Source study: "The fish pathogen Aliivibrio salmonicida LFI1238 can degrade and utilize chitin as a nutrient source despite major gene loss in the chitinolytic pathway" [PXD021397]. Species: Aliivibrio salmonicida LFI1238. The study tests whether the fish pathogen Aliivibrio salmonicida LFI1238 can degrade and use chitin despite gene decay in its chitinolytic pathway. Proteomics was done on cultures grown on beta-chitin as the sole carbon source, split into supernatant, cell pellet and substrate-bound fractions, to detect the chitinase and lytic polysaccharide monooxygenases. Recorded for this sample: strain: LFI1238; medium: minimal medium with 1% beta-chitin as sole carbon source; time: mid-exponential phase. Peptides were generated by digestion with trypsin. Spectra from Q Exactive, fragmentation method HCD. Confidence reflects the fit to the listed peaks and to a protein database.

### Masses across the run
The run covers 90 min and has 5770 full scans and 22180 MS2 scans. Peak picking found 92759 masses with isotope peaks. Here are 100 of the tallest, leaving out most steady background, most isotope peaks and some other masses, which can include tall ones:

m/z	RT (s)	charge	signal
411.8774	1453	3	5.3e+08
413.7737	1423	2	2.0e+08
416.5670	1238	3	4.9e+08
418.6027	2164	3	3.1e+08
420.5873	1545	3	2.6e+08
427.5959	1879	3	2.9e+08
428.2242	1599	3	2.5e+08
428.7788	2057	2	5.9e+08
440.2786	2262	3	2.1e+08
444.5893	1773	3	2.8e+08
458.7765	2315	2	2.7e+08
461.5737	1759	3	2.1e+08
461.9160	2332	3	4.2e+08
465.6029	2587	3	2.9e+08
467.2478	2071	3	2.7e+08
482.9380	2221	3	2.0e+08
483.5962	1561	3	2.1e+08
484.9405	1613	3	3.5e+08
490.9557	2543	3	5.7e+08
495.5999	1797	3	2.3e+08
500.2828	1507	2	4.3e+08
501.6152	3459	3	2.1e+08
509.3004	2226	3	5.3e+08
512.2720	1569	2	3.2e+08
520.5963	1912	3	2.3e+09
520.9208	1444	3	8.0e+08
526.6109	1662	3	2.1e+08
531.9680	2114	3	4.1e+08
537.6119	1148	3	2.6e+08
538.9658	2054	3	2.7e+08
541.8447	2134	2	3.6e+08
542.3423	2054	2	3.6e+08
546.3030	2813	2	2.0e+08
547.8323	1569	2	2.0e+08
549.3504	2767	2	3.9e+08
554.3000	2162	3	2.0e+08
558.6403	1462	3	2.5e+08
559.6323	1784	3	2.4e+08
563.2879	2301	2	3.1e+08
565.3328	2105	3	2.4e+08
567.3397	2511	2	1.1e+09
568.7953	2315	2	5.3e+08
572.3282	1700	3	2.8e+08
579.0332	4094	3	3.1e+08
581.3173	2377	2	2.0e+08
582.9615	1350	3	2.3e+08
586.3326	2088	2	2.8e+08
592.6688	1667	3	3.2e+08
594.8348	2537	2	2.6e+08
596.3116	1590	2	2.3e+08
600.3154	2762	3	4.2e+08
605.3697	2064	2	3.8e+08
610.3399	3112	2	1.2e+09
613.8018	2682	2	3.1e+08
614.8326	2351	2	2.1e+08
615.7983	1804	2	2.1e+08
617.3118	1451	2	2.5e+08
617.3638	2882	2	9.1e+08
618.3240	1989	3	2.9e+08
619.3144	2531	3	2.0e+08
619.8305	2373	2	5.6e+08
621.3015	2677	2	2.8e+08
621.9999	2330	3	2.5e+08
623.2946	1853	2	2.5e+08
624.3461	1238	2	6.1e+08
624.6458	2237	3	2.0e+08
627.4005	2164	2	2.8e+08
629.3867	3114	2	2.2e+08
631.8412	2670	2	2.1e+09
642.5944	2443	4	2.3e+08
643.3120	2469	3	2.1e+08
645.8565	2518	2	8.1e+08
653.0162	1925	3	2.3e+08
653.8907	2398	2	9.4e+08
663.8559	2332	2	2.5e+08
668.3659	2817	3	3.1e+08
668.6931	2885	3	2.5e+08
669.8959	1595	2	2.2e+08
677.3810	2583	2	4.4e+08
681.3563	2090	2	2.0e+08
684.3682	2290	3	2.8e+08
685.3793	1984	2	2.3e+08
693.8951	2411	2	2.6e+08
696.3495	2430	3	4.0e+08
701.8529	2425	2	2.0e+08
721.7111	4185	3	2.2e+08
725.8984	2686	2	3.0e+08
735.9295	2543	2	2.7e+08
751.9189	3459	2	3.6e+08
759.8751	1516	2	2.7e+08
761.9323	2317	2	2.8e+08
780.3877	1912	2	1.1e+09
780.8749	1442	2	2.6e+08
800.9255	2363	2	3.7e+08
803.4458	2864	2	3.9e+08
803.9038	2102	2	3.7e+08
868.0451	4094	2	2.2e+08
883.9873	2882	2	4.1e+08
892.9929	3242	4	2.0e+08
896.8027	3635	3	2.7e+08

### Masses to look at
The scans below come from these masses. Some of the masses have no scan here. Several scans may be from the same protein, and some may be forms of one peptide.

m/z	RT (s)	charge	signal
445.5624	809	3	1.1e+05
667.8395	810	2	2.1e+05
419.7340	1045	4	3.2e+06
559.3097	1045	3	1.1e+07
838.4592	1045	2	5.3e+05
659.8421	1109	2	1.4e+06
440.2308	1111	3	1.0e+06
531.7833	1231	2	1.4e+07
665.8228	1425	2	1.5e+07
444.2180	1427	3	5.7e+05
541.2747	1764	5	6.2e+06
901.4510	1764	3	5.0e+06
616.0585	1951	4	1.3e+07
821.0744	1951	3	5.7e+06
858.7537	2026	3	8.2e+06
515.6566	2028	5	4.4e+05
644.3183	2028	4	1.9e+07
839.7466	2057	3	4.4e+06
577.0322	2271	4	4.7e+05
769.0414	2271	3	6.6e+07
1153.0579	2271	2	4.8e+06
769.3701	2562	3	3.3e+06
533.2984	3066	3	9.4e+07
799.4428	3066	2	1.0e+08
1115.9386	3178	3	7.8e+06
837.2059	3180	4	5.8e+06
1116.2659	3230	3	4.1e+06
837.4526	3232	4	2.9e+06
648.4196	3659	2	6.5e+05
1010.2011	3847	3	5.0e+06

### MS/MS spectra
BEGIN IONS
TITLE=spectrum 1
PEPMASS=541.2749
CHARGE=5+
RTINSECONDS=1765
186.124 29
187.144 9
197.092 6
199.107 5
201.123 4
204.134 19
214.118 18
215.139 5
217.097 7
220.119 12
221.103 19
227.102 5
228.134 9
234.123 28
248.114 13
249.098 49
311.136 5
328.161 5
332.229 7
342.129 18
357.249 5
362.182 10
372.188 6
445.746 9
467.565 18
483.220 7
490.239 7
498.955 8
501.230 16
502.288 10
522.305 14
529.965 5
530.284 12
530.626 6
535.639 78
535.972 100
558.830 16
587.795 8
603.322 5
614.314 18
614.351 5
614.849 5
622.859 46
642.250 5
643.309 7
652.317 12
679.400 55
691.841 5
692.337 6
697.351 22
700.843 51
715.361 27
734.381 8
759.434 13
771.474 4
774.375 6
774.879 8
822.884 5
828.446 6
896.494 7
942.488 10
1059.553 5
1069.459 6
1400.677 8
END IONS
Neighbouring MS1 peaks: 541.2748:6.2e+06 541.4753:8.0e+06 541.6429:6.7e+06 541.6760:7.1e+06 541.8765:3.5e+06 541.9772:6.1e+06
Matched peaks: 186.124 (y_2-H2O); 204.134 (y_2); 328.161 (int. NVN); 332.229 (y_3); 342.129 (int. PED); 372.188 (b_4); 467.565 (y_12^3); 483.220 (b_5-H2O); 501.230 (b_5); 530.284 (y_9^2); 587.795 (y_10^2); 614.314 (b_6); 642.250 (int. PEDYH); 643.309 (y_11-H2O^2); 652.317 (y_11^2); 697.351 (b_7-H2O); 700.843 (y_12^2); 715.361 (b_7); 759.434 (y_7); 774.375 (y_13^2); 774.879 (y_13^2+i); 822.884 (y_14-NH3^2); 828.446 (b_8); 896.494 (y_8); 942.488 (b_9); 1059.553 (y_9); 1400.677 (y_12)
Matches:
  KAGDELTINVNFPEDYHAENLKGK	0.99
From: Trigger factor (tig, B6EHK2)

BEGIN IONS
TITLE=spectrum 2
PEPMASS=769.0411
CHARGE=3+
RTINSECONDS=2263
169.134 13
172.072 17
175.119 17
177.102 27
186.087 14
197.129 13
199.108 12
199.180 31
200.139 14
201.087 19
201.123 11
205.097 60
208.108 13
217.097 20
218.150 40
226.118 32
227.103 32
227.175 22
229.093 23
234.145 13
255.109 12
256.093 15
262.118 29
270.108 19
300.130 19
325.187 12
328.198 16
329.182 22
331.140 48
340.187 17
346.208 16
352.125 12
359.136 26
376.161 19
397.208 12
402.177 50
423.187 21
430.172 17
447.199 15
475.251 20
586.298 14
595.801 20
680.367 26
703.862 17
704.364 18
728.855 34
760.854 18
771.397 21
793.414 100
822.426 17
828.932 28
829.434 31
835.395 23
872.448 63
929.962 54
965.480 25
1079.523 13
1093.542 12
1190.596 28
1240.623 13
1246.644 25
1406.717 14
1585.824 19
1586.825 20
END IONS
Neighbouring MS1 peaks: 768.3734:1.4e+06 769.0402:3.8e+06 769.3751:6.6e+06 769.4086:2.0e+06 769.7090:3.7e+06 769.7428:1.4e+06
Matched peaks: 172.072 (int. GN); 177.102 (a_2); 186.087 (int. NA); 199.108 (int. PE-CO); 200.139 (y_2-H2O); 201.123 (y_2-NH3); 205.097 (b_2); 218.150 (y_2); 227.103 (int. PE); 229.093 (int. GGN); 262.118 (b_3); 300.130 (int. GGNA); 328.198 (y_3-H2O); 329.182 (y_3-NH3); 340.187 (int. PEL); 346.208 (y_3); 359.136 (b_4-NH3); 376.161 (b_4); 430.172 (b_5-NH3); 447.199 (b_5); 475.251 (y_4); 680.367 (y_11^2); 793.414 (y_13^2); 828.932 (y_14^2); 829.434 (y_14^2+i); 872.448 (y_15^2); 929.962 (y_16^2); 965.480 (y_17^2); 1079.523 (y_20^2); 1246.644 (y_10); 1585.824 (y_13); 1586.825 (y_13+i)
Matches:
  FGGNADSAPELPRELFEEQAK	0.99
From: Trigger factor (tig, B6EHK2)

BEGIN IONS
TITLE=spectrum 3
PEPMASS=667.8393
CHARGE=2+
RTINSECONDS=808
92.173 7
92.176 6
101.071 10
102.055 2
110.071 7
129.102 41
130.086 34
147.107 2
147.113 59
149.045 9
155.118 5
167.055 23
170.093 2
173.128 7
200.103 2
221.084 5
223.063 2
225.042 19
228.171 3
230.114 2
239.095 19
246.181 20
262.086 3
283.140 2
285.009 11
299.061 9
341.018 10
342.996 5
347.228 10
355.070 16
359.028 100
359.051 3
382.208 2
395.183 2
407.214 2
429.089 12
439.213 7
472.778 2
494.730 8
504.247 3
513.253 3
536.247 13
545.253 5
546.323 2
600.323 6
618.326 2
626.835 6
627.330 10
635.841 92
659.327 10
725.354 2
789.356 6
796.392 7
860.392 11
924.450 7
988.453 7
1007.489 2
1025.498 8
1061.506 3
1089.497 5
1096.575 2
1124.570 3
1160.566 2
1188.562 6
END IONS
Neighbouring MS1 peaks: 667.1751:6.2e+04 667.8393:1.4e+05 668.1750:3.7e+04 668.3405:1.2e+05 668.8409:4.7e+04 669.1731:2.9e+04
Matched peaks: 101.071 (Q immonium); 102.055 (E immonium); 129.102 (y_1-H2O); 130.086 (y_1-NH3); 147.113 (y_1); 228.171 (y_2-H2O); 246.181 (y_2); 262.086 (b_2); 347.228 (y_3); 395.183 (b_6^2); 472.778 (y_8^2); 494.730 (b_8^2); 536.247 (b_9-H2O^2); 545.253 (b_9^2); 546.323 (y_5); 635.841 (precursor-CH4SO^2); 659.327 (precursor-NH3^2); 725.354 (b_6-CH4SO); 789.356 (b_6); 796.392 (b_7-CH4SO); 860.392 (b_7); 924.450 (b_8-CH4SO); 988.453 (b_8); 1025.498 (b_9-CH4SO); 1061.506 (a_9); 1089.497 (b_9); 1124.570 (b_10-CH4SO); 1160.566 (a_10); 1188.562 (b_10)
Matches:
  NM(+15.99)ERELAQTVK	0.99
From: Trigger factor (tig, B6EHK2)

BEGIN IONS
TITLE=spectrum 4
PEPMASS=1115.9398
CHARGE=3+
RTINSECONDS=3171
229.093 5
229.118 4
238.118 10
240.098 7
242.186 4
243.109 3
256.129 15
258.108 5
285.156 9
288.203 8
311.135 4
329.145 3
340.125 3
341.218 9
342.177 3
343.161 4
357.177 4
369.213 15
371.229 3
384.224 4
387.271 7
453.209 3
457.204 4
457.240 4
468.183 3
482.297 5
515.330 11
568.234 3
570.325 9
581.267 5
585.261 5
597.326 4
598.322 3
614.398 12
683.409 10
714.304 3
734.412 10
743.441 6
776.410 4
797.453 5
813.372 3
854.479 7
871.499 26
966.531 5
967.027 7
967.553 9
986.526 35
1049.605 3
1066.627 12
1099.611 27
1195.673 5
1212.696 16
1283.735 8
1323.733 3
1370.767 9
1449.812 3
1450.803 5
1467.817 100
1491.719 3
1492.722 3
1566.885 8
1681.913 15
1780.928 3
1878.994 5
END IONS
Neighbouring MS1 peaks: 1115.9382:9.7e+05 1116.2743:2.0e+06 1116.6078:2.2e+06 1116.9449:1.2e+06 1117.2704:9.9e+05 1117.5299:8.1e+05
Matched peaks: 229.093 (int. NN); 229.118 (int. VE); 238.118 (int. PSA-H2O); 240.098 (int. EQ-H2O); 242.186 (b_2); 243.109 (int. QN); 256.129 (int. PSA); 258.108 (int. EQ); 285.156 (int. ING); 288.203 (y_2); 311.135 (int. EQA-H2O); 329.145 (int. EQA); 341.218 (int. QVL); 342.177 (int. NNI); 343.161 (int. NID); 357.177 (int. VEQ); 369.213 (int. PSAL); 371.229 (b_3); 384.224 (int. NGLV); 387.271 (y_3); 457.204 (int. NNID); 457.240 (int. KEQA); 482.297 (int. PSALI); 515.330 (y_4); 570.325 (b_5); 597.326 (int. PSALID); 614.398 (y_5); 683.409 (b_6); 734.412 (y_13^2); 743.441 (y_6); 776.410 (b_14^2); 797.453 (b_7); 854.479 (b_8); 871.499 (y_7); 967.553 (b_9); 986.526 (y_8); 1049.605 (b_10-NH3); 1066.627 (b_10); 1099.611 (y_9); 1195.673 (b_11); 1212.696 (y_10); 1283.735 (y_11); 1323.733 (b_12); 1370.767 (y_12); 1449.812 (y_13-H2O); 1450.803 (y_13-NH3); 1467.817 (y_13); 1566.885 (y_14); 1681.913 (y_15); 1878.994 (b_17)
Matches:
  IKEQAINGLVEQNNIDVPSALIDQEVQVLR	0.99
From: Trigger factor (tig, B6EHK2)

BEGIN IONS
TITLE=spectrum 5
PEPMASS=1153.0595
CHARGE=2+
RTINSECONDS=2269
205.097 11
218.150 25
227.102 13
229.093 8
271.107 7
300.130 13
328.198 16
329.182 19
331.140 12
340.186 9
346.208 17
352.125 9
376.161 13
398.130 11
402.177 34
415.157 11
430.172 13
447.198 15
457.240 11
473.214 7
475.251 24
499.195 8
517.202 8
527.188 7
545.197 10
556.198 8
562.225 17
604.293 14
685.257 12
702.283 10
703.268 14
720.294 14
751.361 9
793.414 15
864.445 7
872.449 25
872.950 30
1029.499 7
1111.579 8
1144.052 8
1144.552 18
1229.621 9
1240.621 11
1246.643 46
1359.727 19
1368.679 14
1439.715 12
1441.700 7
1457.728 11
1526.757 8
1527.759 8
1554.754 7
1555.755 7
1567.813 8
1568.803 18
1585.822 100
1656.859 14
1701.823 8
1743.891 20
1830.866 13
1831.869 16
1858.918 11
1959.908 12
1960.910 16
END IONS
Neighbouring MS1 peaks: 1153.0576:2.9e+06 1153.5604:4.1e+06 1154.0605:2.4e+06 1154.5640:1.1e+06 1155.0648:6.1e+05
The same neutral mass as scan 2, in a different charge state and at about the same time. Shared peaks include scan 2's b_5, y_2, y_3, y_4, y_10, y_13, y_13^2 and y_15^2.
Matched peaks: 205.097 (b_2); 218.150 (y_2); 227.102 (int. PE); 229.093 (int. GGN); 300.130 (int. GGNA); 328.198 (y_3-H2O); 329.182 (y_3-NH3); 340.186 (int. PEL); 346.208 (y_3); 376.161 (b_4); 430.172 (b_5-NH3); 447.198 (b_5); 457.240 (y_4-H2O); 475.251 (y_4); 545.197 (b_6-NH3); 562.225 (b_6); 604.293 (y_5); 702.283 (b_8-H2O); 703.268 (b_8-NH3); 720.294 (b_8); 751.361 (y_6); 793.414 (y_13^2); 864.445 (y_7); 872.449 (y_15^2); 872.950 (y_15^2+i); 1144.052 (precursor-H2O^2); 1144.552 (precursor-NH3^2); 1229.621 (y_10-NH3); 1246.643 (y_10); 1359.727 (y_11); 1526.757 (a_15); 1527.759 (a_15+i); 1554.754 (b_15); 1555.755 (b_15+i); 1567.813 (y_13-H2O); 1568.803 (y_13-NH3); 1585.822 (y_13); 1656.859 (y_14); 1701.823 (b_16); 1743.891 (y_15); 1830.866 (b_17); 1831.869 (b_17+i); 1858.918 (y_16); 1959.908 (b_18); 1960.910 (b_18+i)
Matches:
  FGGNADSAPELPRELFEEQAK	0.99
From: Trigger factor (tig, B6EHK2)

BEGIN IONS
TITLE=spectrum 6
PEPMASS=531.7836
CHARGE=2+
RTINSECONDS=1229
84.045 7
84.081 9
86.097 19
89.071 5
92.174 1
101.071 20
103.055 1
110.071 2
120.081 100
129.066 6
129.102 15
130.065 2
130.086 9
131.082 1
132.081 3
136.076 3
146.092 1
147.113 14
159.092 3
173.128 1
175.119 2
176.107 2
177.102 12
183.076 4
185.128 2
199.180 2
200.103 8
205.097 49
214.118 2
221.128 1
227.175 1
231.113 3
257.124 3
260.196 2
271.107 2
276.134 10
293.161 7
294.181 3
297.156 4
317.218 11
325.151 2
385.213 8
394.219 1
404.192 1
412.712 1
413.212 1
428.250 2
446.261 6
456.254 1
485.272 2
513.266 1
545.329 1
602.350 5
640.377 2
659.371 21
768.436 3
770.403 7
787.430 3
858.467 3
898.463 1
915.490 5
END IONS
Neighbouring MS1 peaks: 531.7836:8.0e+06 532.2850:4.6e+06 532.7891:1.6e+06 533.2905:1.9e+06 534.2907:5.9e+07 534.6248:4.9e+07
Matched peaks: 84.045 (E-H2O immonium); 84.081 (K-NH3 immonium); 86.097 (L/I immonium); 101.071 (Q immonium); 120.081 (F immonium); 129.066 (int. GA); 129.102 (y_1-H2O); 130.086 (y_1-NH3); 147.113 (y_1); 177.102 (a_2); 200.103 (int. AQ); 205.097 (b_2); 214.118 (int. GGV); 257.124 (int. GAQ); 260.196 (y_2); 276.134 (b_3); 317.218 (y_3); 385.213 (y_8-H2O^2); 394.219 (y_8^2); 404.192 (b_4); 428.250 (y_4-H2O); 446.261 (y_4); 545.329 (y_5); 602.350 (y_6); 659.371 (y_7); 770.403 (y_8-NH3); 787.430 (y_8); 858.467 (y_9); 898.463 (y_10-NH3); 915.490 (y_10)
Matches:
  FGAQGGVEGLK	0.99
From: Trigger factor (tig, B6EHK2)

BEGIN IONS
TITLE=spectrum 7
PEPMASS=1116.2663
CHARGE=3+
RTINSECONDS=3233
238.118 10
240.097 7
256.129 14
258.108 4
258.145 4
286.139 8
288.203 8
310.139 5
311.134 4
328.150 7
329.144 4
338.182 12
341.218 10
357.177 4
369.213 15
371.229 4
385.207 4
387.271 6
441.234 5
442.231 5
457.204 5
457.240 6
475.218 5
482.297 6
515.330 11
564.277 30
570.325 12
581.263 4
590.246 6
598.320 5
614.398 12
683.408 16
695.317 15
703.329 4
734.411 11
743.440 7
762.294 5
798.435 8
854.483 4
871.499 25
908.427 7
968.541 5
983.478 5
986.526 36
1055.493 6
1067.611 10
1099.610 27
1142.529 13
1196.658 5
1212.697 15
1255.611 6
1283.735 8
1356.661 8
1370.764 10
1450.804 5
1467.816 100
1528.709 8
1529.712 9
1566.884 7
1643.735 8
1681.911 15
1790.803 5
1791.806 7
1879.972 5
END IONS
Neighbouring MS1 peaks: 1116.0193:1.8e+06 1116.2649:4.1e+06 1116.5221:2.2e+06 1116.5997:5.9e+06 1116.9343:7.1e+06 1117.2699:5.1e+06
Against scan 4, this peptide measures about 0.98 Da heavier. Recurring here: that scan's y_9, y_10, y_11, y_12, y_13, y_13^2, y_14 and y_15. Shifted by that mass: that scan's b_7 to 798.435, b_9 to 968.541, b_10 to 1067.611, b_11 to 1196.658, b_17 to 1879.972.
Matched peaks: 238.118 (int. PSA-H2O); 240.097 (int. EQ-H2O); 256.129 (int. PSA); 258.108 (int. EQ); 258.145 (int. KE); 286.139 (int. IN(+0.98)G); 288.203 (y_2); 311.134 (int. EQA-H2O); 329.144 (int. EQA); 341.218 (int. QVL); 357.177 (int. VEQ); 369.213 (int. PSAL); 371.229 (b_3); 385.207 (int. N(+0.98)GLV); 387.271 (y_3); 442.231 (int. EQAI); 457.204 (int. NNID); 457.240 (int. KEQA); 482.297 (int. PSALI); 515.330 (y_4); 570.325 (b_5); 614.398 (y_5); 683.408 (b_6); 734.411 (y_13^2); 743.440 (y_6); 798.435 (b_7); 871.499 (y_7); 968.541 (b_9); 986.526 (y_8); 1067.611 (b_10); 1099.610 (y_9); 1196.658 (b_11); 1212.697 (y_10); 1283.735 (y_11); 1370.764 (y_12); 1467.816 (y_13); 1566.884 (y_14); 1681.911 (y_15); 1879.972 (b_17)
Matches:
  IKEQAIN(+0.98)GLVEQNNIDVPSALIDQEVQVLR	0.98
From: Trigger factor (tig, B6EHK2)

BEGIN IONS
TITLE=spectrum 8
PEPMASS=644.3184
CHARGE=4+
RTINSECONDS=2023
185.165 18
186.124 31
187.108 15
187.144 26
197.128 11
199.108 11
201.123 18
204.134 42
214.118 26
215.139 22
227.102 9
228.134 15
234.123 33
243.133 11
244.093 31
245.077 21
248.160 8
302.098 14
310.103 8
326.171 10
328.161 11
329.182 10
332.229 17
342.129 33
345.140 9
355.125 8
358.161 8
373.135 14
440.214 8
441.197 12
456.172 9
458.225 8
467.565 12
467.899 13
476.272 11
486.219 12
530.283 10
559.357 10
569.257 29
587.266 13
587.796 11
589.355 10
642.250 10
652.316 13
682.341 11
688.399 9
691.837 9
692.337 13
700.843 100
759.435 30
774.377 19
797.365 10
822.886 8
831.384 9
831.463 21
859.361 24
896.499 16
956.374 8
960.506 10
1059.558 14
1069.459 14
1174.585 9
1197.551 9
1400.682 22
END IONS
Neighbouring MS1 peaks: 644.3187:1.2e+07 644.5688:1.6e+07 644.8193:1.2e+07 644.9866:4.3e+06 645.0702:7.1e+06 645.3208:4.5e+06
Compared with scan 1, this peptide measures about 128.09 Da lighter. The peaks in common include that scan's y_8, y_9, y_9^2, y_10^2, y_11^2, y_12^2, y_12^3 and y_13^2. Moved by the same mass: scan 1's b_4 to 244.093 (b_3 here), b_5 to 373.135 (b_4 here), b_6 to 486.219 (b_5 here), b_7 to 587.266 (b_6 here).
Matched peaks: 186.124 (y_2-H2O); 187.108 (y_2-NH3); 187.144 (int. LT-CO); 197.128 (int. LT-H2O); 199.108 (int. PE-CO); 204.134 (y_2); 214.118 (int. NV); 215.139 (int. LT); 227.102 (int. PE); 228.134 (int. IN); 243.133 (int. EL); 244.093 (b_3); 245.077 (int. DE); 302.098 (int. GDE); 328.161 (int. NVN); 329.182 (int. TIN); 332.229 (y_3); 342.129 (int. PED); 345.140 (a_4); 355.125 (b_4-H2O); 358.161 (int. DEL); 373.135 (b_4); 458.225 (a_5); 467.565 (y_12^3); 467.899 (y_12^3+i); 486.219 (b_5); 530.283 (y_9^2); 559.357 (y_5); 569.257 (b_6-H2O); 587.266 (b_6); 587.796 (y_10^2); 642.250 (int. PEDYH); 652.316 (y_11^2); 682.341 (b_7-H2O); 688.399 (y_6); 691.837 (y_12-H2O^2); 692.337 (y_12-NH3^2); 700.843 (y_12^2); 759.435 (y_7); 774.377 (y_13^2); 797.365 (b_8-NH3); 822.886 (y_14-NH3^2); 896.499 (y_8); 1059.558 (y_9)
Matches:
  AGDELTINVNFPEDYHAENLKGK	0.99
From: Trigger factor (tig, B6EHK2)

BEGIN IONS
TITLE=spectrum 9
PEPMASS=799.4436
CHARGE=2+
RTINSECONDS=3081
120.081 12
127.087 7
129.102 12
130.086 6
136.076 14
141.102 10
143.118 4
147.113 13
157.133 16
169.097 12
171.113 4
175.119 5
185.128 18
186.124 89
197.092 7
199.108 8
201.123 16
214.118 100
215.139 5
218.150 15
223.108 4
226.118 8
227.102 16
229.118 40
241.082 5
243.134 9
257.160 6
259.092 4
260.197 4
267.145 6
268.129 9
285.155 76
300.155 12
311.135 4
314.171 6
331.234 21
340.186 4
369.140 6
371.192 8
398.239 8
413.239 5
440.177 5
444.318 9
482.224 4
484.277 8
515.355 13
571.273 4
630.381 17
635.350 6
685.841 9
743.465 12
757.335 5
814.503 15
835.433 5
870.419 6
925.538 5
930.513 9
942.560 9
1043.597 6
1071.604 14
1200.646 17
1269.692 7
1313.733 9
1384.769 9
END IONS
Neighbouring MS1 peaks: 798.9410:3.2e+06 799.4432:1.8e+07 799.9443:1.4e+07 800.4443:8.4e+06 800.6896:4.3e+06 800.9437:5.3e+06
Matched peaks: 129.102 (y_1-H2O); 130.086 (y_1-NH3); 143.118 (int. VA-CO); 147.113 (y_1); 157.133 (int. AL-CO); 171.113 (int. VA); 185.128 (int. AL); 186.124 (a_2); 197.092 (b_2-NH3); 201.123 (y_2-NH3); 214.118 (b_2); 215.139 (int. LE-CO); 218.150 (y_2); 229.118 (int. ID); 241.082 (int. EE-H2O); 243.134 (int. LE); 257.160 (a_3); 259.092 (int. EE); 267.145 (b_3-H2O); 268.129 (b_3-NH3); 285.155 (b_3); 300.155 (int. AID); 314.171 (int. ALE); 331.234 (y_3); 371.192 (int. AIDA); 398.239 (b_4); 413.239 (int. VALE); 444.318 (y_4); 515.355 (y_5); 630.381 (y_6); 743.465 (y_7); 814.503 (y_8); 925.538 (y_9-NH3); 942.560 (y_9); 1071.604 (y_10); 1200.646 (y_11); 1313.733 (y_12); 1384.769 (y_13)
Matches:
  NVALEEQAIDAILAK	0.99
From: Trigger factor (tig, B6EHK2)

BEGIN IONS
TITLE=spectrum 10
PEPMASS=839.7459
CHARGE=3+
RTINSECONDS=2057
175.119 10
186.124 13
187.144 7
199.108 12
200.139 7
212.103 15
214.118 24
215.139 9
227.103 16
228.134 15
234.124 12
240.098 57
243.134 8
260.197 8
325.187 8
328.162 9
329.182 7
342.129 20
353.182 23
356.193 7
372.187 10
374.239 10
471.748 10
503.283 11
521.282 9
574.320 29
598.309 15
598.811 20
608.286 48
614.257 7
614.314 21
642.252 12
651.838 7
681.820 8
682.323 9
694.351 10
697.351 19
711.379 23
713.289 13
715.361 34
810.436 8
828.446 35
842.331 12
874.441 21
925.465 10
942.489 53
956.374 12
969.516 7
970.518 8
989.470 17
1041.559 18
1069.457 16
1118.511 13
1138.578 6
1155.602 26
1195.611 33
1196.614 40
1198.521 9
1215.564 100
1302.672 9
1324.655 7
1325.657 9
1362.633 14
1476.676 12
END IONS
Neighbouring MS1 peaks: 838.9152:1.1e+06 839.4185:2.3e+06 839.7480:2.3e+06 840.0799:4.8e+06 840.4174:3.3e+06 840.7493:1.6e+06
Against scan 1, this peptide measures about 185.12 Da lighter. Recurring here: that scan's b_4, b_6, b_7, b_8 and b_9. Moved by the same mass, divided by the ion's charge: that scan's y_7 to 574.320 (y_5 here), y_8 to 711.379 (y_6 here), y_9 to 874.441 (y_7 here), y_12 to 1215.564 (y_10 here), y_12^2 to 608.286 (y_10^2 here).
Matched peaks: 186.124 (int. NV-CO); 187.144 (int. LT-CO); 199.108 (int. PE-CO); 200.139 (b_2); 214.118 (int. NV); 215.139 (int. LT); 227.103 (int. PE); 228.134 (int. IN); 243.134 (int. EL); 260.197 (y_2); 328.162 (int. NVN); 329.182 (int. TIN); 342.129 (int. PED); 356.193 (y_6^2); 372.187 (b_4); 374.239 (y_3); 471.748 (b_9^2); 503.283 (y_4); 521.282 (b_10^2); 574.320 (y_5); 608.286 (y_10^2); 614.314 (b_6); 642.252 (int. PEDYH); 651.838 (b_12^2); 681.820 (y_11^2); 682.323 (y_11^2+i); 694.351 (y_6-NH3); 697.351 (b_7-H2O); 711.379 (y_6); 713.289 (int. PEDYHA); 715.361 (b_7); 810.436 (b_8-H2O); 828.446 (b_8); 874.441 (y_7); 925.465 (b_9-NH3); 942.489 (b_9); 989.470 (y_8); 1041.559 (b_10); 1118.511 (y_9); 1138.578 (b_11-NH3); 1155.602 (b_11); 1215.564 (y_10); 1302.672 (b_12); 1362.633 (y_11); 1476.676 (y_12)
Matches:
  KAGDELTINVNFPEDYHAENLK	0.99
From: Trigger factor (tig, B6EHK2)

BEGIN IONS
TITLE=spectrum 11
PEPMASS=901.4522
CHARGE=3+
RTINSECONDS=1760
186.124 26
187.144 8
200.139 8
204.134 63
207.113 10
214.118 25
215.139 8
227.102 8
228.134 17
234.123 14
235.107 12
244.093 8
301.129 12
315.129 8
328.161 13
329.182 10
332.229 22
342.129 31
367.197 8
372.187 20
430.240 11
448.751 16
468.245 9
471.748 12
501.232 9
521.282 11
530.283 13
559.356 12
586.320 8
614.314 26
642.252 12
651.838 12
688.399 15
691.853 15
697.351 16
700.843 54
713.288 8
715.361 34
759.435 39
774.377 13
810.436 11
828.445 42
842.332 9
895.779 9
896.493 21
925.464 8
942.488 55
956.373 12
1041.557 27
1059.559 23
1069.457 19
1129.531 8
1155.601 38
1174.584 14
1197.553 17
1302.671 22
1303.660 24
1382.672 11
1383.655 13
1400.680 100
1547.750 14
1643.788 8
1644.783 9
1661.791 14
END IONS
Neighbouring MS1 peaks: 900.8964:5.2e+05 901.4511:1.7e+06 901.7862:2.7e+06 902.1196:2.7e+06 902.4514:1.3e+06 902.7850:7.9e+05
Same neutral mass as scan 1, in a different charge state and at about the same time. Recurring here: scan 1's y_3, y_7, y_8, y_9, y_9^2, y_12, y_12^2 and y_13^2.
Matched peaks: 186.124 (y_2-H2O); 187.144 (int. LT-CO); 200.139 (b_2); 204.134 (y_2); 214.118 (int. NV); 215.139 (int. LT); 227.102 (int. PE); 228.134 (int. IN); 244.093 (int. EN); 301.129 (int. YH); 315.129 (int. AEN); 328.161 (int. NVN); 329.182 (int. TIN); 332.229 (y_3); 342.129 (int. PED); 372.187 (b_4); 448.751 (y_8^2); 471.748 (b_9^2); 501.232 (b_5); 521.282 (b_10^2); 530.283 (y_9^2); 559.356 (y_5); 586.320 (a_6); 614.314 (b_6); 642.252 (int. PEDYH); 651.838 (b_12^2); 688.399 (y_6); 691.853 (b_13-NH3^2); 697.351 (b_7-H2O); 700.843 (y_12^2); 713.288 (int. PEDYHA); 715.361 (b_7); 759.435 (y_7); 774.377 (y_13^2); 810.436 (b_8-H2O); 828.445 (b_8); 895.779 (precursor-NH3^3); 896.493 (y_8); 925.464 (b_9-NH3); 942.488 (b_9); 1041.557 (b_10); 1059.559 (y_9); 1129.531 (b_20^2); 1155.601 (b_11); 1174.584 (y_10); 1302.671 (b_12); 1383.655 (y_12-NH3); 1400.680 (y_12); 1547.750 (y_13); 1643.788 (b_15); 1644.783 (b_15+i); 1661.791 (y_14)
Matches:
  KAGDELTINVNFPEDYHAENLKGK	0.99
From: Trigger factor (tig, B6EHK2)

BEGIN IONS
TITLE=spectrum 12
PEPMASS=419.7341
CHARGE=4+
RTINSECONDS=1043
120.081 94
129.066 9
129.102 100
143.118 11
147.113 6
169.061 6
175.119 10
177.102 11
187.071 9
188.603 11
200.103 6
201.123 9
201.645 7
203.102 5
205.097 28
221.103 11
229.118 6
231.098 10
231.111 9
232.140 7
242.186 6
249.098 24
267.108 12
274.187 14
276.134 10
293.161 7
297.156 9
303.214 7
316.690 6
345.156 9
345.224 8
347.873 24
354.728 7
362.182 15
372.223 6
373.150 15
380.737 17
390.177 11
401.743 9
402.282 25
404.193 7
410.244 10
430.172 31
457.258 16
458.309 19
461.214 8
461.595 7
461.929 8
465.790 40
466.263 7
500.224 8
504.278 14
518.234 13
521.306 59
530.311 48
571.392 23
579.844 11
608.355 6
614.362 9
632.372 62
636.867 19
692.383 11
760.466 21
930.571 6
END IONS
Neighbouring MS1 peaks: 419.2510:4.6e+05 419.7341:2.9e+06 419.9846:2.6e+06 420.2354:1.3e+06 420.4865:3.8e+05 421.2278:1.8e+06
Relative to scan 6, this peptide measures about 613.35 Da heavier. The peaks in common include that scan's b_2, b_3, b_4 and y_1. Shifted by that mass: scan 6's y_3 to 930.571 (y_8 here).
Matched peaks: 120.081 (F immonium); 129.066 (int. GA); 129.102 (y_1-H2O); 147.113 (y_1); 169.061 (int. EG-H2O); 177.102 (a_2); 187.071 (int. EG); 200.103 (int. AQ); 201.123 (int. VE-CO); 201.645 (y_3^2); 203.102 (int. TE-CO); 205.097 (b_2); 229.118 (int. VE); 231.098 (int. TE); 242.186 (int. LK); 276.134 (b_3); 303.214 (y_2); 316.690 (y_5^2); 372.223 (y_6-NH3^2); 380.737 (y_6^2); 402.282 (y_3); 404.193 (b_4); 461.214 (b_5); 465.790 (y_8^2); 500.224 (b_6-H2O); 518.234 (b_6); 521.306 (y_9-H2O^2); 530.311 (y_9^2); 579.844 (y_10^2); 608.355 (y_11^2); 614.362 (y_5-H2O); 632.372 (y_5); 636.867 (y_12^2); 692.383 (y_13-NH3^2); 760.466 (y_6); 930.571 (y_8)
Matches:
  FGAQGGVEGLKTEVRK	0.99
From: Trigger factor (tig, B6EHK2)

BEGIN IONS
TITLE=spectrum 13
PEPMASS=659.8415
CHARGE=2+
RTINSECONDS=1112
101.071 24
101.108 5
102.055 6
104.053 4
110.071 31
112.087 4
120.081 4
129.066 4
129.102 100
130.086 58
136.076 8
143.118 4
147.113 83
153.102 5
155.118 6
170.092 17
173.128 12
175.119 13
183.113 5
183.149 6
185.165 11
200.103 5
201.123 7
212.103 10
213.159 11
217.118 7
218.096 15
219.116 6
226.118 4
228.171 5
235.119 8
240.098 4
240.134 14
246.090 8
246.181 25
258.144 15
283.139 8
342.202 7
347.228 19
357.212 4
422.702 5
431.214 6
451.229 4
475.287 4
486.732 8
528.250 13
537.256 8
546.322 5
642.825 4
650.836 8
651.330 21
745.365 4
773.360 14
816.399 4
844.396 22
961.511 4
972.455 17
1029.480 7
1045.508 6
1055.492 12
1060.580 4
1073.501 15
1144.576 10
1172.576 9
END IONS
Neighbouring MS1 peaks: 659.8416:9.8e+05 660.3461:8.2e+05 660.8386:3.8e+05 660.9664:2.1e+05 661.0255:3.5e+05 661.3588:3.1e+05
Compared with scan 3, the neutral mass is about 16.00 Da lighter. Recurring here: scan 3's y_1, y_2, y_3 and y_5. Moved by the same mass, divided by the ion's charge: scan 3's b_2 to 246.090, b_6 to 773.360, b_7 to 844.396, b_8 to 972.455, b_8^2 to 486.732.
Matched peaks: 101.071 (Q immonium); 101.108 (K immonium); 102.055 (E immonium); 104.053 (M immonium); 112.087 (R-NH3 immonium); 129.102 (y_1-H2O); 130.086 (y_1-NH3); 147.113 (y_1); 173.128 (int. TV-CO); 183.113 (int. TV-H2O); 200.103 (int. AQ); 201.123 (int. TV); 218.096 (a_2); 228.171 (y_2-H2O); 246.090 (b_2); 246.181 (y_2); 347.228 (y_3); 422.702 (b_7^2); 475.287 (y_4); 486.732 (b_8^2); 528.250 (b_9-H2O^2); 537.256 (b_9^2); 546.322 (y_5); 650.836 (precursor-H2O^2); 651.330 (precursor-NH3^2); 745.365 (a_6); 773.360 (b_6); 816.399 (a_7); 844.396 (b_7); 972.455 (b_8); 1045.508 (a_9); 1055.492 (b_9-H2O); 1073.501 (b_9); 1144.576 (a_10); 1172.576 (b_10)
Matches:
  NMERELAQTVK	0.99
From: Trigger factor (tig, B6EHK2)

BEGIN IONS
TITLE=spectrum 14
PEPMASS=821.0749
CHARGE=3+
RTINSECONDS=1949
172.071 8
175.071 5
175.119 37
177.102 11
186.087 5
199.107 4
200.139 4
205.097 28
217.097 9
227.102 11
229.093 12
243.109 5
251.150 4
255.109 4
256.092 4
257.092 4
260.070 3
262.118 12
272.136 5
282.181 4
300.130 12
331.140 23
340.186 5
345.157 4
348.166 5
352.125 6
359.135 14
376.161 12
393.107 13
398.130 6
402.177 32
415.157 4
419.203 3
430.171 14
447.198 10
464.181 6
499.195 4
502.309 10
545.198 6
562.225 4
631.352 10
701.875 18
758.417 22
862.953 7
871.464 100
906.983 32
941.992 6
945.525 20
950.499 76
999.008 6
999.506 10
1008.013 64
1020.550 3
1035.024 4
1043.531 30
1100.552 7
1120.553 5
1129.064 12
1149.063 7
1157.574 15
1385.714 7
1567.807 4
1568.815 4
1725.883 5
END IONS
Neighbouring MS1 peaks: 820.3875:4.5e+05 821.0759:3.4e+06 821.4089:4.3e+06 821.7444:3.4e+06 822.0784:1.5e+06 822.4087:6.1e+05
Against scan 5, the neutral mass is about 156.10 Da heavier. Shared peaks include scan 5's b_2, b_4, b_5 and b_6. Moved by the same mass, divided by the ion's charge: that scan's y_3 to 502.309 (y_4 here), y_4 to 631.352 (y_5 here), y_7 to 1020.550 (y_8 here), y_13^2 to 871.464 (y_14^2 here), y_15^2 to 950.499 (y_16^2 here).
Matched peaks: 172.071 (int. GN); 175.119 (y_1); 177.102 (a_2); 186.087 (int. NA); 199.107 (int. PE-CO); 200.139 (int. AK); 205.097 (b_2); 227.102 (int. PE); 229.093 (int. GGN); 243.109 (int. GNA); 262.118 (b_3); 300.130 (int. GGNA); 340.186 (int. PEL); 348.166 (a_4); 359.135 (b_4-NH3); 376.161 (b_4); 419.203 (a_5); 430.171 (b_5-NH3); 447.198 (b_5); 502.309 (y_4); 545.198 (b_6-NH3); 562.225 (b_6); 631.352 (y_5); 701.875 (y_11^2); 758.417 (y_12^2); 862.953 (y_14-NH3^2); 871.464 (y_14^2); 906.983 (y_15^2); 941.992 (y_16-NH3^2); 950.499 (y_16^2); 999.008 (y_17-H2O^2); 999.506 (y_17-NH3^2); 1008.013 (y_17^2); 1020.550 (y_8); 1035.024 (y_18-NH3^2); 1043.531 (y_18^2); 1100.552 (y_19^2); 1120.553 (y_20-NH3^2); 1129.064 (y_20^2); 1149.063 (y_21-NH3^2); 1157.574 (y_21^2); 1385.714 (y_11-NH3)
Matches:
  FGGNADSAPELPRELFEEQAKR	0.99
From: Trigger factor (tig, B6EHK2)

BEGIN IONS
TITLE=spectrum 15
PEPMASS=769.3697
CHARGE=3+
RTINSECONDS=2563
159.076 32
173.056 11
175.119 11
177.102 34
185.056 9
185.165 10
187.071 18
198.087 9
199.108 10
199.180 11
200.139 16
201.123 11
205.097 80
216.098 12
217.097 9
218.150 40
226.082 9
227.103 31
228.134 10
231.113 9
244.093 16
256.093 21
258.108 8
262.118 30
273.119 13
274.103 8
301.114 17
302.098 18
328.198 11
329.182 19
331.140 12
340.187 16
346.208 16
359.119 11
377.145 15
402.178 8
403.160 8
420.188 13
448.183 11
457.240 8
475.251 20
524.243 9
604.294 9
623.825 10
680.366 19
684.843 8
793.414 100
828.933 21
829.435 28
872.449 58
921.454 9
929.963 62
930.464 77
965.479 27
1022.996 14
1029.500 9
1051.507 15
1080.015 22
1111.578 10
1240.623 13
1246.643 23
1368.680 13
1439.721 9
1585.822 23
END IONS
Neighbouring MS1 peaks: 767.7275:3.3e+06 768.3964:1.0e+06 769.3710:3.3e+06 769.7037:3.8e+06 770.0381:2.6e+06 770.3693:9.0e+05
Compared with scan 5, the neutral mass is about 0.98 Da heavier. Shared peaks include scan 5's y_2, y_3, y_4, y_5, y_10, y_13, y_13^2 and y_15^2. Moved by the same mass: scan 5's b_4 to 377.145, b_5 to 448.183.
Matched peaks: 159.076 (int. SA); 173.056 (int. GN(+0.98)); 177.102 (a_2); 187.071 (int. N(+0.98)A); 199.108 (int. PE-CO); 200.139 (y_2-H2O); 201.123 (y_2-NH3); 205.097 (b_2); 218.150 (y_2); 227.103 (int. PE); 244.093 (int. GN(+0.98)A); 256.093 (int. ADS-H2O); 258.108 (int. EQ); 262.118 (b_3); 274.103 (int. ADS); 301.114 (int. GGN(+0.98)A); 302.098 (int. N(+0.98)AD); 328.198 (y_3-H2O); 329.182 (y_3-NH3); 340.187 (int. PEL); 346.208 (y_3); 359.119 (int. GN(+0.98)AD); 377.145 (b_4); 420.188 (a_5); 448.183 (b_5); 457.240 (y_4-H2O); 475.251 (y_4); 604.294 (y_5); 623.825 (y_10^2); 680.366 (y_11^2); 793.414 (y_13^2); 828.933 (y_14^2); 829.435 (y_14^2+i); 872.449 (y_15^2); 921.454 (y_16-NH3^2); 929.963 (y_16^2); 930.464 (y_16^2+i); 965.479 (y_17^2); 1022.996 (y_18^2); 1051.507 (y_19^2); 1080.015 (y_20^2); 1246.643 (y_10); 1585.822 (y_13)
Matches:
  FGGN(+0.98)ADSAPELPRELFEEQAK	0.99
From: Trigger factor (tig, B6EHK2)

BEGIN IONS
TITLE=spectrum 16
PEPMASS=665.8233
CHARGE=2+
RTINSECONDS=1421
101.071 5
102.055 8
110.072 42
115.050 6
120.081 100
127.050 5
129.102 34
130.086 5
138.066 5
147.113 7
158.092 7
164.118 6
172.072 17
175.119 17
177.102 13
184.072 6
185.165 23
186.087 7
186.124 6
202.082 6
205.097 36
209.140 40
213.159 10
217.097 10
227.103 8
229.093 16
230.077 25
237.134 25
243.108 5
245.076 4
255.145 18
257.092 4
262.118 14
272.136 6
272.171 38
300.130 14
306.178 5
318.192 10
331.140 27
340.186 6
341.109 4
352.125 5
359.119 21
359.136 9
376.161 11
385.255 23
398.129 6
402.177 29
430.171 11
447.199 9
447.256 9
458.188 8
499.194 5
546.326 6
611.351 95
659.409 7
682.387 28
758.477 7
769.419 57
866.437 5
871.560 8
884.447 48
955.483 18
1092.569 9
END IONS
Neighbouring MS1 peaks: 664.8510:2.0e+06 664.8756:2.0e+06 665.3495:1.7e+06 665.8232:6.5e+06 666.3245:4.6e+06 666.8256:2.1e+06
Relative to scan 2, the neutral mass is about 974.47 Da lighter. The peaks in common include scan 2's b_2, b_3, b_4 and b_5. Shifted by that mass: that scan's y_10 to 272.171 (y_2 here), y_13 to 611.351 (y_5 here).
Matched peaks: 102.055 (E immonium); 115.050 (int. GG); 120.081 (F immonium); 158.092 (y_1-NH3); 172.072 (int. GN); 175.119 (y_1); 177.102 (a_2); 186.087 (int. NA); 205.097 (b_2); 227.103 (int. PE); 229.093 (int. GGN); 243.108 (int. GNA); 255.145 (y_2-NH3); 262.118 (b_3); 272.171 (y_2); 300.130 (int. GGNA); 340.186 (int. PEL); 359.136 (b_4-NH3); 376.161 (b_4); 385.255 (y_3); 430.171 (b_5-NH3); 447.199 (b_5); 611.351 (y_5); 682.387 (y_6); 769.419 (y_7); 866.437 (y_8-H2O); 884.447 (y_8); 955.483 (y_9)
Matches:
  FGGNADSAPELPR	0.99
From: Trigger factor (tig, B6EHK2)
Likely interfering peptide: NDEVIVLVGKDK/2 at m/z 664.87, with 147.113 (y_1); 230.077 (b_2); 359.119 (b_3); 447.256 (y_4); 458.188 (b_4); 546.326 (y_5); 659.409 (y_6); 758.477 (y_7); 871.560 (y_8)

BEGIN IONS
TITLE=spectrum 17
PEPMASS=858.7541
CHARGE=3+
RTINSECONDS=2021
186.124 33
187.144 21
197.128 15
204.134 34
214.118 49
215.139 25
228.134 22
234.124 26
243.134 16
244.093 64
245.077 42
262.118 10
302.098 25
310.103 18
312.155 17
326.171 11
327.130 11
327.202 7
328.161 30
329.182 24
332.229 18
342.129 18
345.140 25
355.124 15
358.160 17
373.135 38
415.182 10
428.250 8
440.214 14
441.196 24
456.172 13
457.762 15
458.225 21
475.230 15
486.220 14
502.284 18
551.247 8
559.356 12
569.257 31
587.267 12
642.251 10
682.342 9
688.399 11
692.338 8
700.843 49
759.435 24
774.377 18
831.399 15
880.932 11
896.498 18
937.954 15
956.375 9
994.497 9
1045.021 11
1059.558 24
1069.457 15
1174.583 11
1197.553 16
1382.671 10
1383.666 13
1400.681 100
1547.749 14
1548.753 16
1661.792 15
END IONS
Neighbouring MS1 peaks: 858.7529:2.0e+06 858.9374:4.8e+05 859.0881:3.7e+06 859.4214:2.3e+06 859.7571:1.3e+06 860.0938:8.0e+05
The same neutral mass as scan 8, at another charge and at about the same time. Recurring here: that scan's y_3, y_5, y_6, y_7, y_8, y_9, y_12^2 and y_13^2.
Matched peaks: 186.124 (y_2-H2O); 187.144 (int. LT-CO); 197.128 (int. LT-H2O); 204.134 (y_2); 214.118 (int. NV); 215.139 (int. LT); 228.134 (int. IN); 234.124 (int. NF-CO); 243.134 (int. EL); 244.093 (b_3); 245.077 (int. DE); 262.118 (int. NF); 302.098 (int. GDE); 327.202 (int. INV); 328.161 (int. NVN); 329.182 (int. TIN); 332.229 (y_3); 342.129 (int. PED); 345.140 (a_4); 355.124 (b_4-H2O); 358.160 (int. DEL); 373.135 (b_4); 415.182 (int. GDEL); 428.250 (int. TINV); 458.225 (a_5); 475.230 (int. NVNF); 486.220 (b_5); 559.356 (y_5); 569.257 (b_6-H2O); 587.267 (b_6); 642.251 (int. PEDYH); 682.342 (b_7-H2O); 688.399 (y_6); 700.843 (y_12^2); 759.435 (y_7); 774.377 (y_13^2); 831.399 (y_14^2); 880.932 (y_15^2); 896.498 (y_8); 937.954 (y_16^2); 994.497 (y_17^2); 1045.021 (y_18^2); 1059.558 (y_9); 1174.583 (b_11); 1400.681 (b_13); 1547.749 (y_13); 1548.753 (y_13+i); 1661.792 (y_14)
Matches:
  AGDELTINVNFPEDYHAENLKGK	0.99
From: Trigger factor (tig, B6EHK2)

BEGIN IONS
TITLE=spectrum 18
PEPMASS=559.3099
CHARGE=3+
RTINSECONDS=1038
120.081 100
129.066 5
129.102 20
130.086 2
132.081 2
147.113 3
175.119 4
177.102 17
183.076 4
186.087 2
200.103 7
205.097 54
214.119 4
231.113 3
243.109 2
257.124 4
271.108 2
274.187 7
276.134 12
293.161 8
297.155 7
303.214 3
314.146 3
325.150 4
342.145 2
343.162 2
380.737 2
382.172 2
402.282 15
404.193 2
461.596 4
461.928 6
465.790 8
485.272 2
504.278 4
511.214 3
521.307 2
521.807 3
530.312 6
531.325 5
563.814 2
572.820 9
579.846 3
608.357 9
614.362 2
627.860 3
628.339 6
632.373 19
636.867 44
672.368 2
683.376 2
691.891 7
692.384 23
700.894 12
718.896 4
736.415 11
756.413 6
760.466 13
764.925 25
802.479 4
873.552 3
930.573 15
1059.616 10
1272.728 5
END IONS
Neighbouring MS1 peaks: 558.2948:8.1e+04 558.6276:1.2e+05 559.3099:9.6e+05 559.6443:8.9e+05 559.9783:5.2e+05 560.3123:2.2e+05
Same neutral mass as scan 12, in a different charge state and at about the same time. Recurring here: that scan's y_6, y_6^2, y_8, y_8^2, y_9^2, y_10^2, y_11^2 and y_12^2.
Matched peaks: 120.081 (F immonium); 129.066 (int. GA); 129.102 (y_1-H2O); 130.086 (y_1-NH3); 147.113 (y_1); 177.102 (a_2); 186.087 (int. QG); 200.103 (int. AQ); 205.097 (b_2); 214.119 (int. GGV); 243.109 (int. QGG); 257.124 (int. GAQ); 276.134 (b_3); 303.214 (y_2); 314.146 (int. GAQG); 343.162 (int. GGVE); 380.737 (y_6^2); 402.282 (y_3); 404.193 (b_4); 465.790 (y_8^2); 521.307 (y_9-H2O^2); 521.807 (y_9-H2O^2+i); 530.312 (y_9^2); 531.325 (y_4); 579.846 (y_10^2); 608.357 (y_11^2); 614.362 (y_5-H2O); 627.860 (y_12-H2O^2); 632.373 (y_5); 636.867 (y_12^2); 691.891 (y_13-H2O^2); 692.384 (y_13-NH3^2); 700.894 (y_13^2); 736.415 (y_14^2); 760.466 (y_6); 764.925 (y_15^2); 873.552 (y_7); 930.573 (y_8); 1059.616 (y_9); 1272.728 (y_12)
Matches:
  FGAQGGVEGLKTEVRK	0.99
From: Trigger factor (tig, B6EHK2)

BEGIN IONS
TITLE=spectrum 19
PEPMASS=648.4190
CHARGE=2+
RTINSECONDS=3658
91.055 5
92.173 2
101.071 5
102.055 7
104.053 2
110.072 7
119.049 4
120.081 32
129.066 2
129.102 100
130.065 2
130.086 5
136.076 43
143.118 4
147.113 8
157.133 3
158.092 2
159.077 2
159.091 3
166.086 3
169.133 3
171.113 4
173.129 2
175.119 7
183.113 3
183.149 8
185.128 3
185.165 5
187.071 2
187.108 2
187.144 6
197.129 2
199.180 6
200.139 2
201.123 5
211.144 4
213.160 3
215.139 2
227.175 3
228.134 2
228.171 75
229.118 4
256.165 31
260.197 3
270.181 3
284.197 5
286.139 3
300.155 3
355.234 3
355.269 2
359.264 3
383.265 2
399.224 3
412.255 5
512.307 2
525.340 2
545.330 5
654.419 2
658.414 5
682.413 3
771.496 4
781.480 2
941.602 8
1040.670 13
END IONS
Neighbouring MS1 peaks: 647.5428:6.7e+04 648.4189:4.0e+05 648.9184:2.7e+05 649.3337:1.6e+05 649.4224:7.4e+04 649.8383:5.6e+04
Matched peaks: 102.055 (E immonium); 129.102 (a_1); 130.086 (y_1-NH3); 143.118 (int. GL-CO); 147.113 (y_1); 159.077 (int. GE-CO); 171.113 (int. GL); 185.165 (int. VI-CO); 187.071 (int. GE); 199.180 (int. LL-CO); 201.123 (int. EV-CO); 213.160 (int. VI); 227.175 (int. LL); 228.171 (a_2); 229.118 (int. EV); 256.165 (b_2); 260.197 (y_2); 270.181 (int. VGL); 284.197 (int. GLL); 286.139 (int. GEV); 300.155 (int. LGE); 355.234 (b_3); 359.264 (y_3); 383.265 (int. VGLL); 399.224 (int. LGEV); 412.255 (b_4); 525.340 (b_5); 545.330 (y_5); 658.414 (y_6); 771.496 (y_7); 941.602 (y_9); 1040.670 (y_10)
Matches:
  (+57.02)-VVVGLLLGEVIK	0.70
From: Trigger factor (tig, B6EHK2), if the peptide is right

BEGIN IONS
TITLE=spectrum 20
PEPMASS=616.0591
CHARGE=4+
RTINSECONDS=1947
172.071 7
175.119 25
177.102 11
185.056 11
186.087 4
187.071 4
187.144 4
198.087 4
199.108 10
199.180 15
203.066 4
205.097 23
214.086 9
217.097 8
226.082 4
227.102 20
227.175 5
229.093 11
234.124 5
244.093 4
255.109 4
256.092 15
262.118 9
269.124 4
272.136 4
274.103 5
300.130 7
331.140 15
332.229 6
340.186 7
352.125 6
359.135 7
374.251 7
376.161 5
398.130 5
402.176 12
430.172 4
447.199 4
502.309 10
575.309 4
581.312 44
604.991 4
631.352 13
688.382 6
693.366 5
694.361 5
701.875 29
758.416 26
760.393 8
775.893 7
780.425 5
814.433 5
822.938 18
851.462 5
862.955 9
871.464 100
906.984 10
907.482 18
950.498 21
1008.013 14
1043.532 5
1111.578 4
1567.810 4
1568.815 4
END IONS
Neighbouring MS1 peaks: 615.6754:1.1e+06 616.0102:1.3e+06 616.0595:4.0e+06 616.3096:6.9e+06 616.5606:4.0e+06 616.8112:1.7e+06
The same neutral mass as scan 14, in a different charge state and at about the same time. The peaks in common include scan 14's y_5, y_11^2, y_12^2, y_14^2, y_15^2, y_16^2, y_17^2 and y_18^2.
Matched peaks: 172.071 (int. GN); 175.119 (y_1); 177.102 (a_2); 185.056 (int. DS-H2O); 186.087 (int. NA); 187.071 (int. AD); 199.108 (int. PE-CO); 203.066 (int. DS); 205.097 (b_2); 227.102 (int. PE); 229.093 (int. GGN); 234.124 (a_3); 256.092 (int. ADS-H2O); 262.118 (b_3); 274.103 (int. ADS); 300.130 (int. GGNA); 340.186 (int. PEL); 359.135 (b_4-NH3); 374.251 (y_3); 376.161 (b_4); 430.172 (b_5-NH3); 447.199 (b_5); 502.309 (y_4); 581.312 (y_14^3); 604.991 (y_15^3); 631.352 (y_5); 693.366 (y_11-NH3^2); 701.875 (y_11^2); 758.416 (y_12^2); 760.393 (y_6); 814.433 (y_13-NH3^2); 822.938 (y_13^2); 862.955 (y_14-NH3^2); 871.464 (y_14^2); 906.984 (y_15^2); 907.482 (y_15^2+i); 950.498 (y_16^2); 1008.013 (y_17^2); 1043.532 (y_18^2)
Matches:
  FGGNADSAPELPRELFEEQAKR	0.99
From: Trigger factor (tig, B6EHK2)

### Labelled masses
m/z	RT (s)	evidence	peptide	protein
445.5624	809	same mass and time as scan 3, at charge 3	NM(+15.99)ERELAQTVK	tig
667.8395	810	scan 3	NM(+15.99)ERELAQTVK	tig
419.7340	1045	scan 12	FGAQGGVEGLKTEVRK	tig
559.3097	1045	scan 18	FGAQGGVEGLKTEVRK	tig
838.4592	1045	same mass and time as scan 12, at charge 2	FGAQGGVEGLKTEVRK	tig
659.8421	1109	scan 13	NMERELAQTVK	tig
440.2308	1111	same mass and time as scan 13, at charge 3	NMERELAQTVK	tig
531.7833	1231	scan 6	FGAQGGVEGLK	tig
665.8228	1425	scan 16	FGGNADSAPELPR	tig
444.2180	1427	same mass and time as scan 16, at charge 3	FGGNADSAPELPR	tig
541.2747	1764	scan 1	KAGDELTINVNFPEDYHAENLKGK	tig
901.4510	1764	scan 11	KAGDELTINVNFPEDYHAENLKGK	tig
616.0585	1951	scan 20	FGGNADSAPELPRELFEEQAKR	tig
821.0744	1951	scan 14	FGGNADSAPELPRELFEEQAKR	tig
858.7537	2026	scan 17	AGDELTINVNFPEDYHAENLKGK	tig
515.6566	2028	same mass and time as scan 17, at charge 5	AGDELTINVNFPEDYHAENLKGK	tig
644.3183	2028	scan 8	AGDELTINVNFPEDYHAENLKGK	tig
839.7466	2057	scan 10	KAGDELTINVNFPEDYHAENLK	tig
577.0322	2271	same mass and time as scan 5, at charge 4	FGGNADSAPELPRELFEEQAK	tig
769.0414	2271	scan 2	FGGNADSAPELPRELFEEQAK	tig
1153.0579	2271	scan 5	FGGNADSAPELPRELFEEQAK	tig
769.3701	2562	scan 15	FGGN(+0.98)ADSAPELPRELFEEQAK	tig
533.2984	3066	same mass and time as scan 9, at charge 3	NVALEEQAIDAILAK	tig
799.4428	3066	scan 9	NVALEEQAIDAILAK	tig
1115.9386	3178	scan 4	IKEQAINGLVEQNNIDVPSALIDQEVQVLR	tig
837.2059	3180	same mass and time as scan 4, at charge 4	IKEQAINGLVEQNNIDVPSALIDQEVQVLR	tig
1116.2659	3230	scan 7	IKEQAIN(+0.98)GLVEQNNIDVPSALIDQEVQVLR	tig
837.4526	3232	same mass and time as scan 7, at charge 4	IKEQAIN(+0.98)GLVEQNNIDVPSALIDQEVQVLR	tig
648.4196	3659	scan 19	(+57.02)-VVVGLLLGEVIK (uncertain)	tig, if the peptide is right
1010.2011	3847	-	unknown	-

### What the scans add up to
- Scans 1, 2, 3, 4, 5, 6, 7, 8, 9, 10, 11, 12, 13, 14, 15, 16, 17, 18 and 20: 11 peptides of Trigger factor (tig, B6EHK2). These scans cover residues 206-229, 256-282, 285-314, 321-342 and 399-413 of its 432 residues. Scan 19 may belong here too.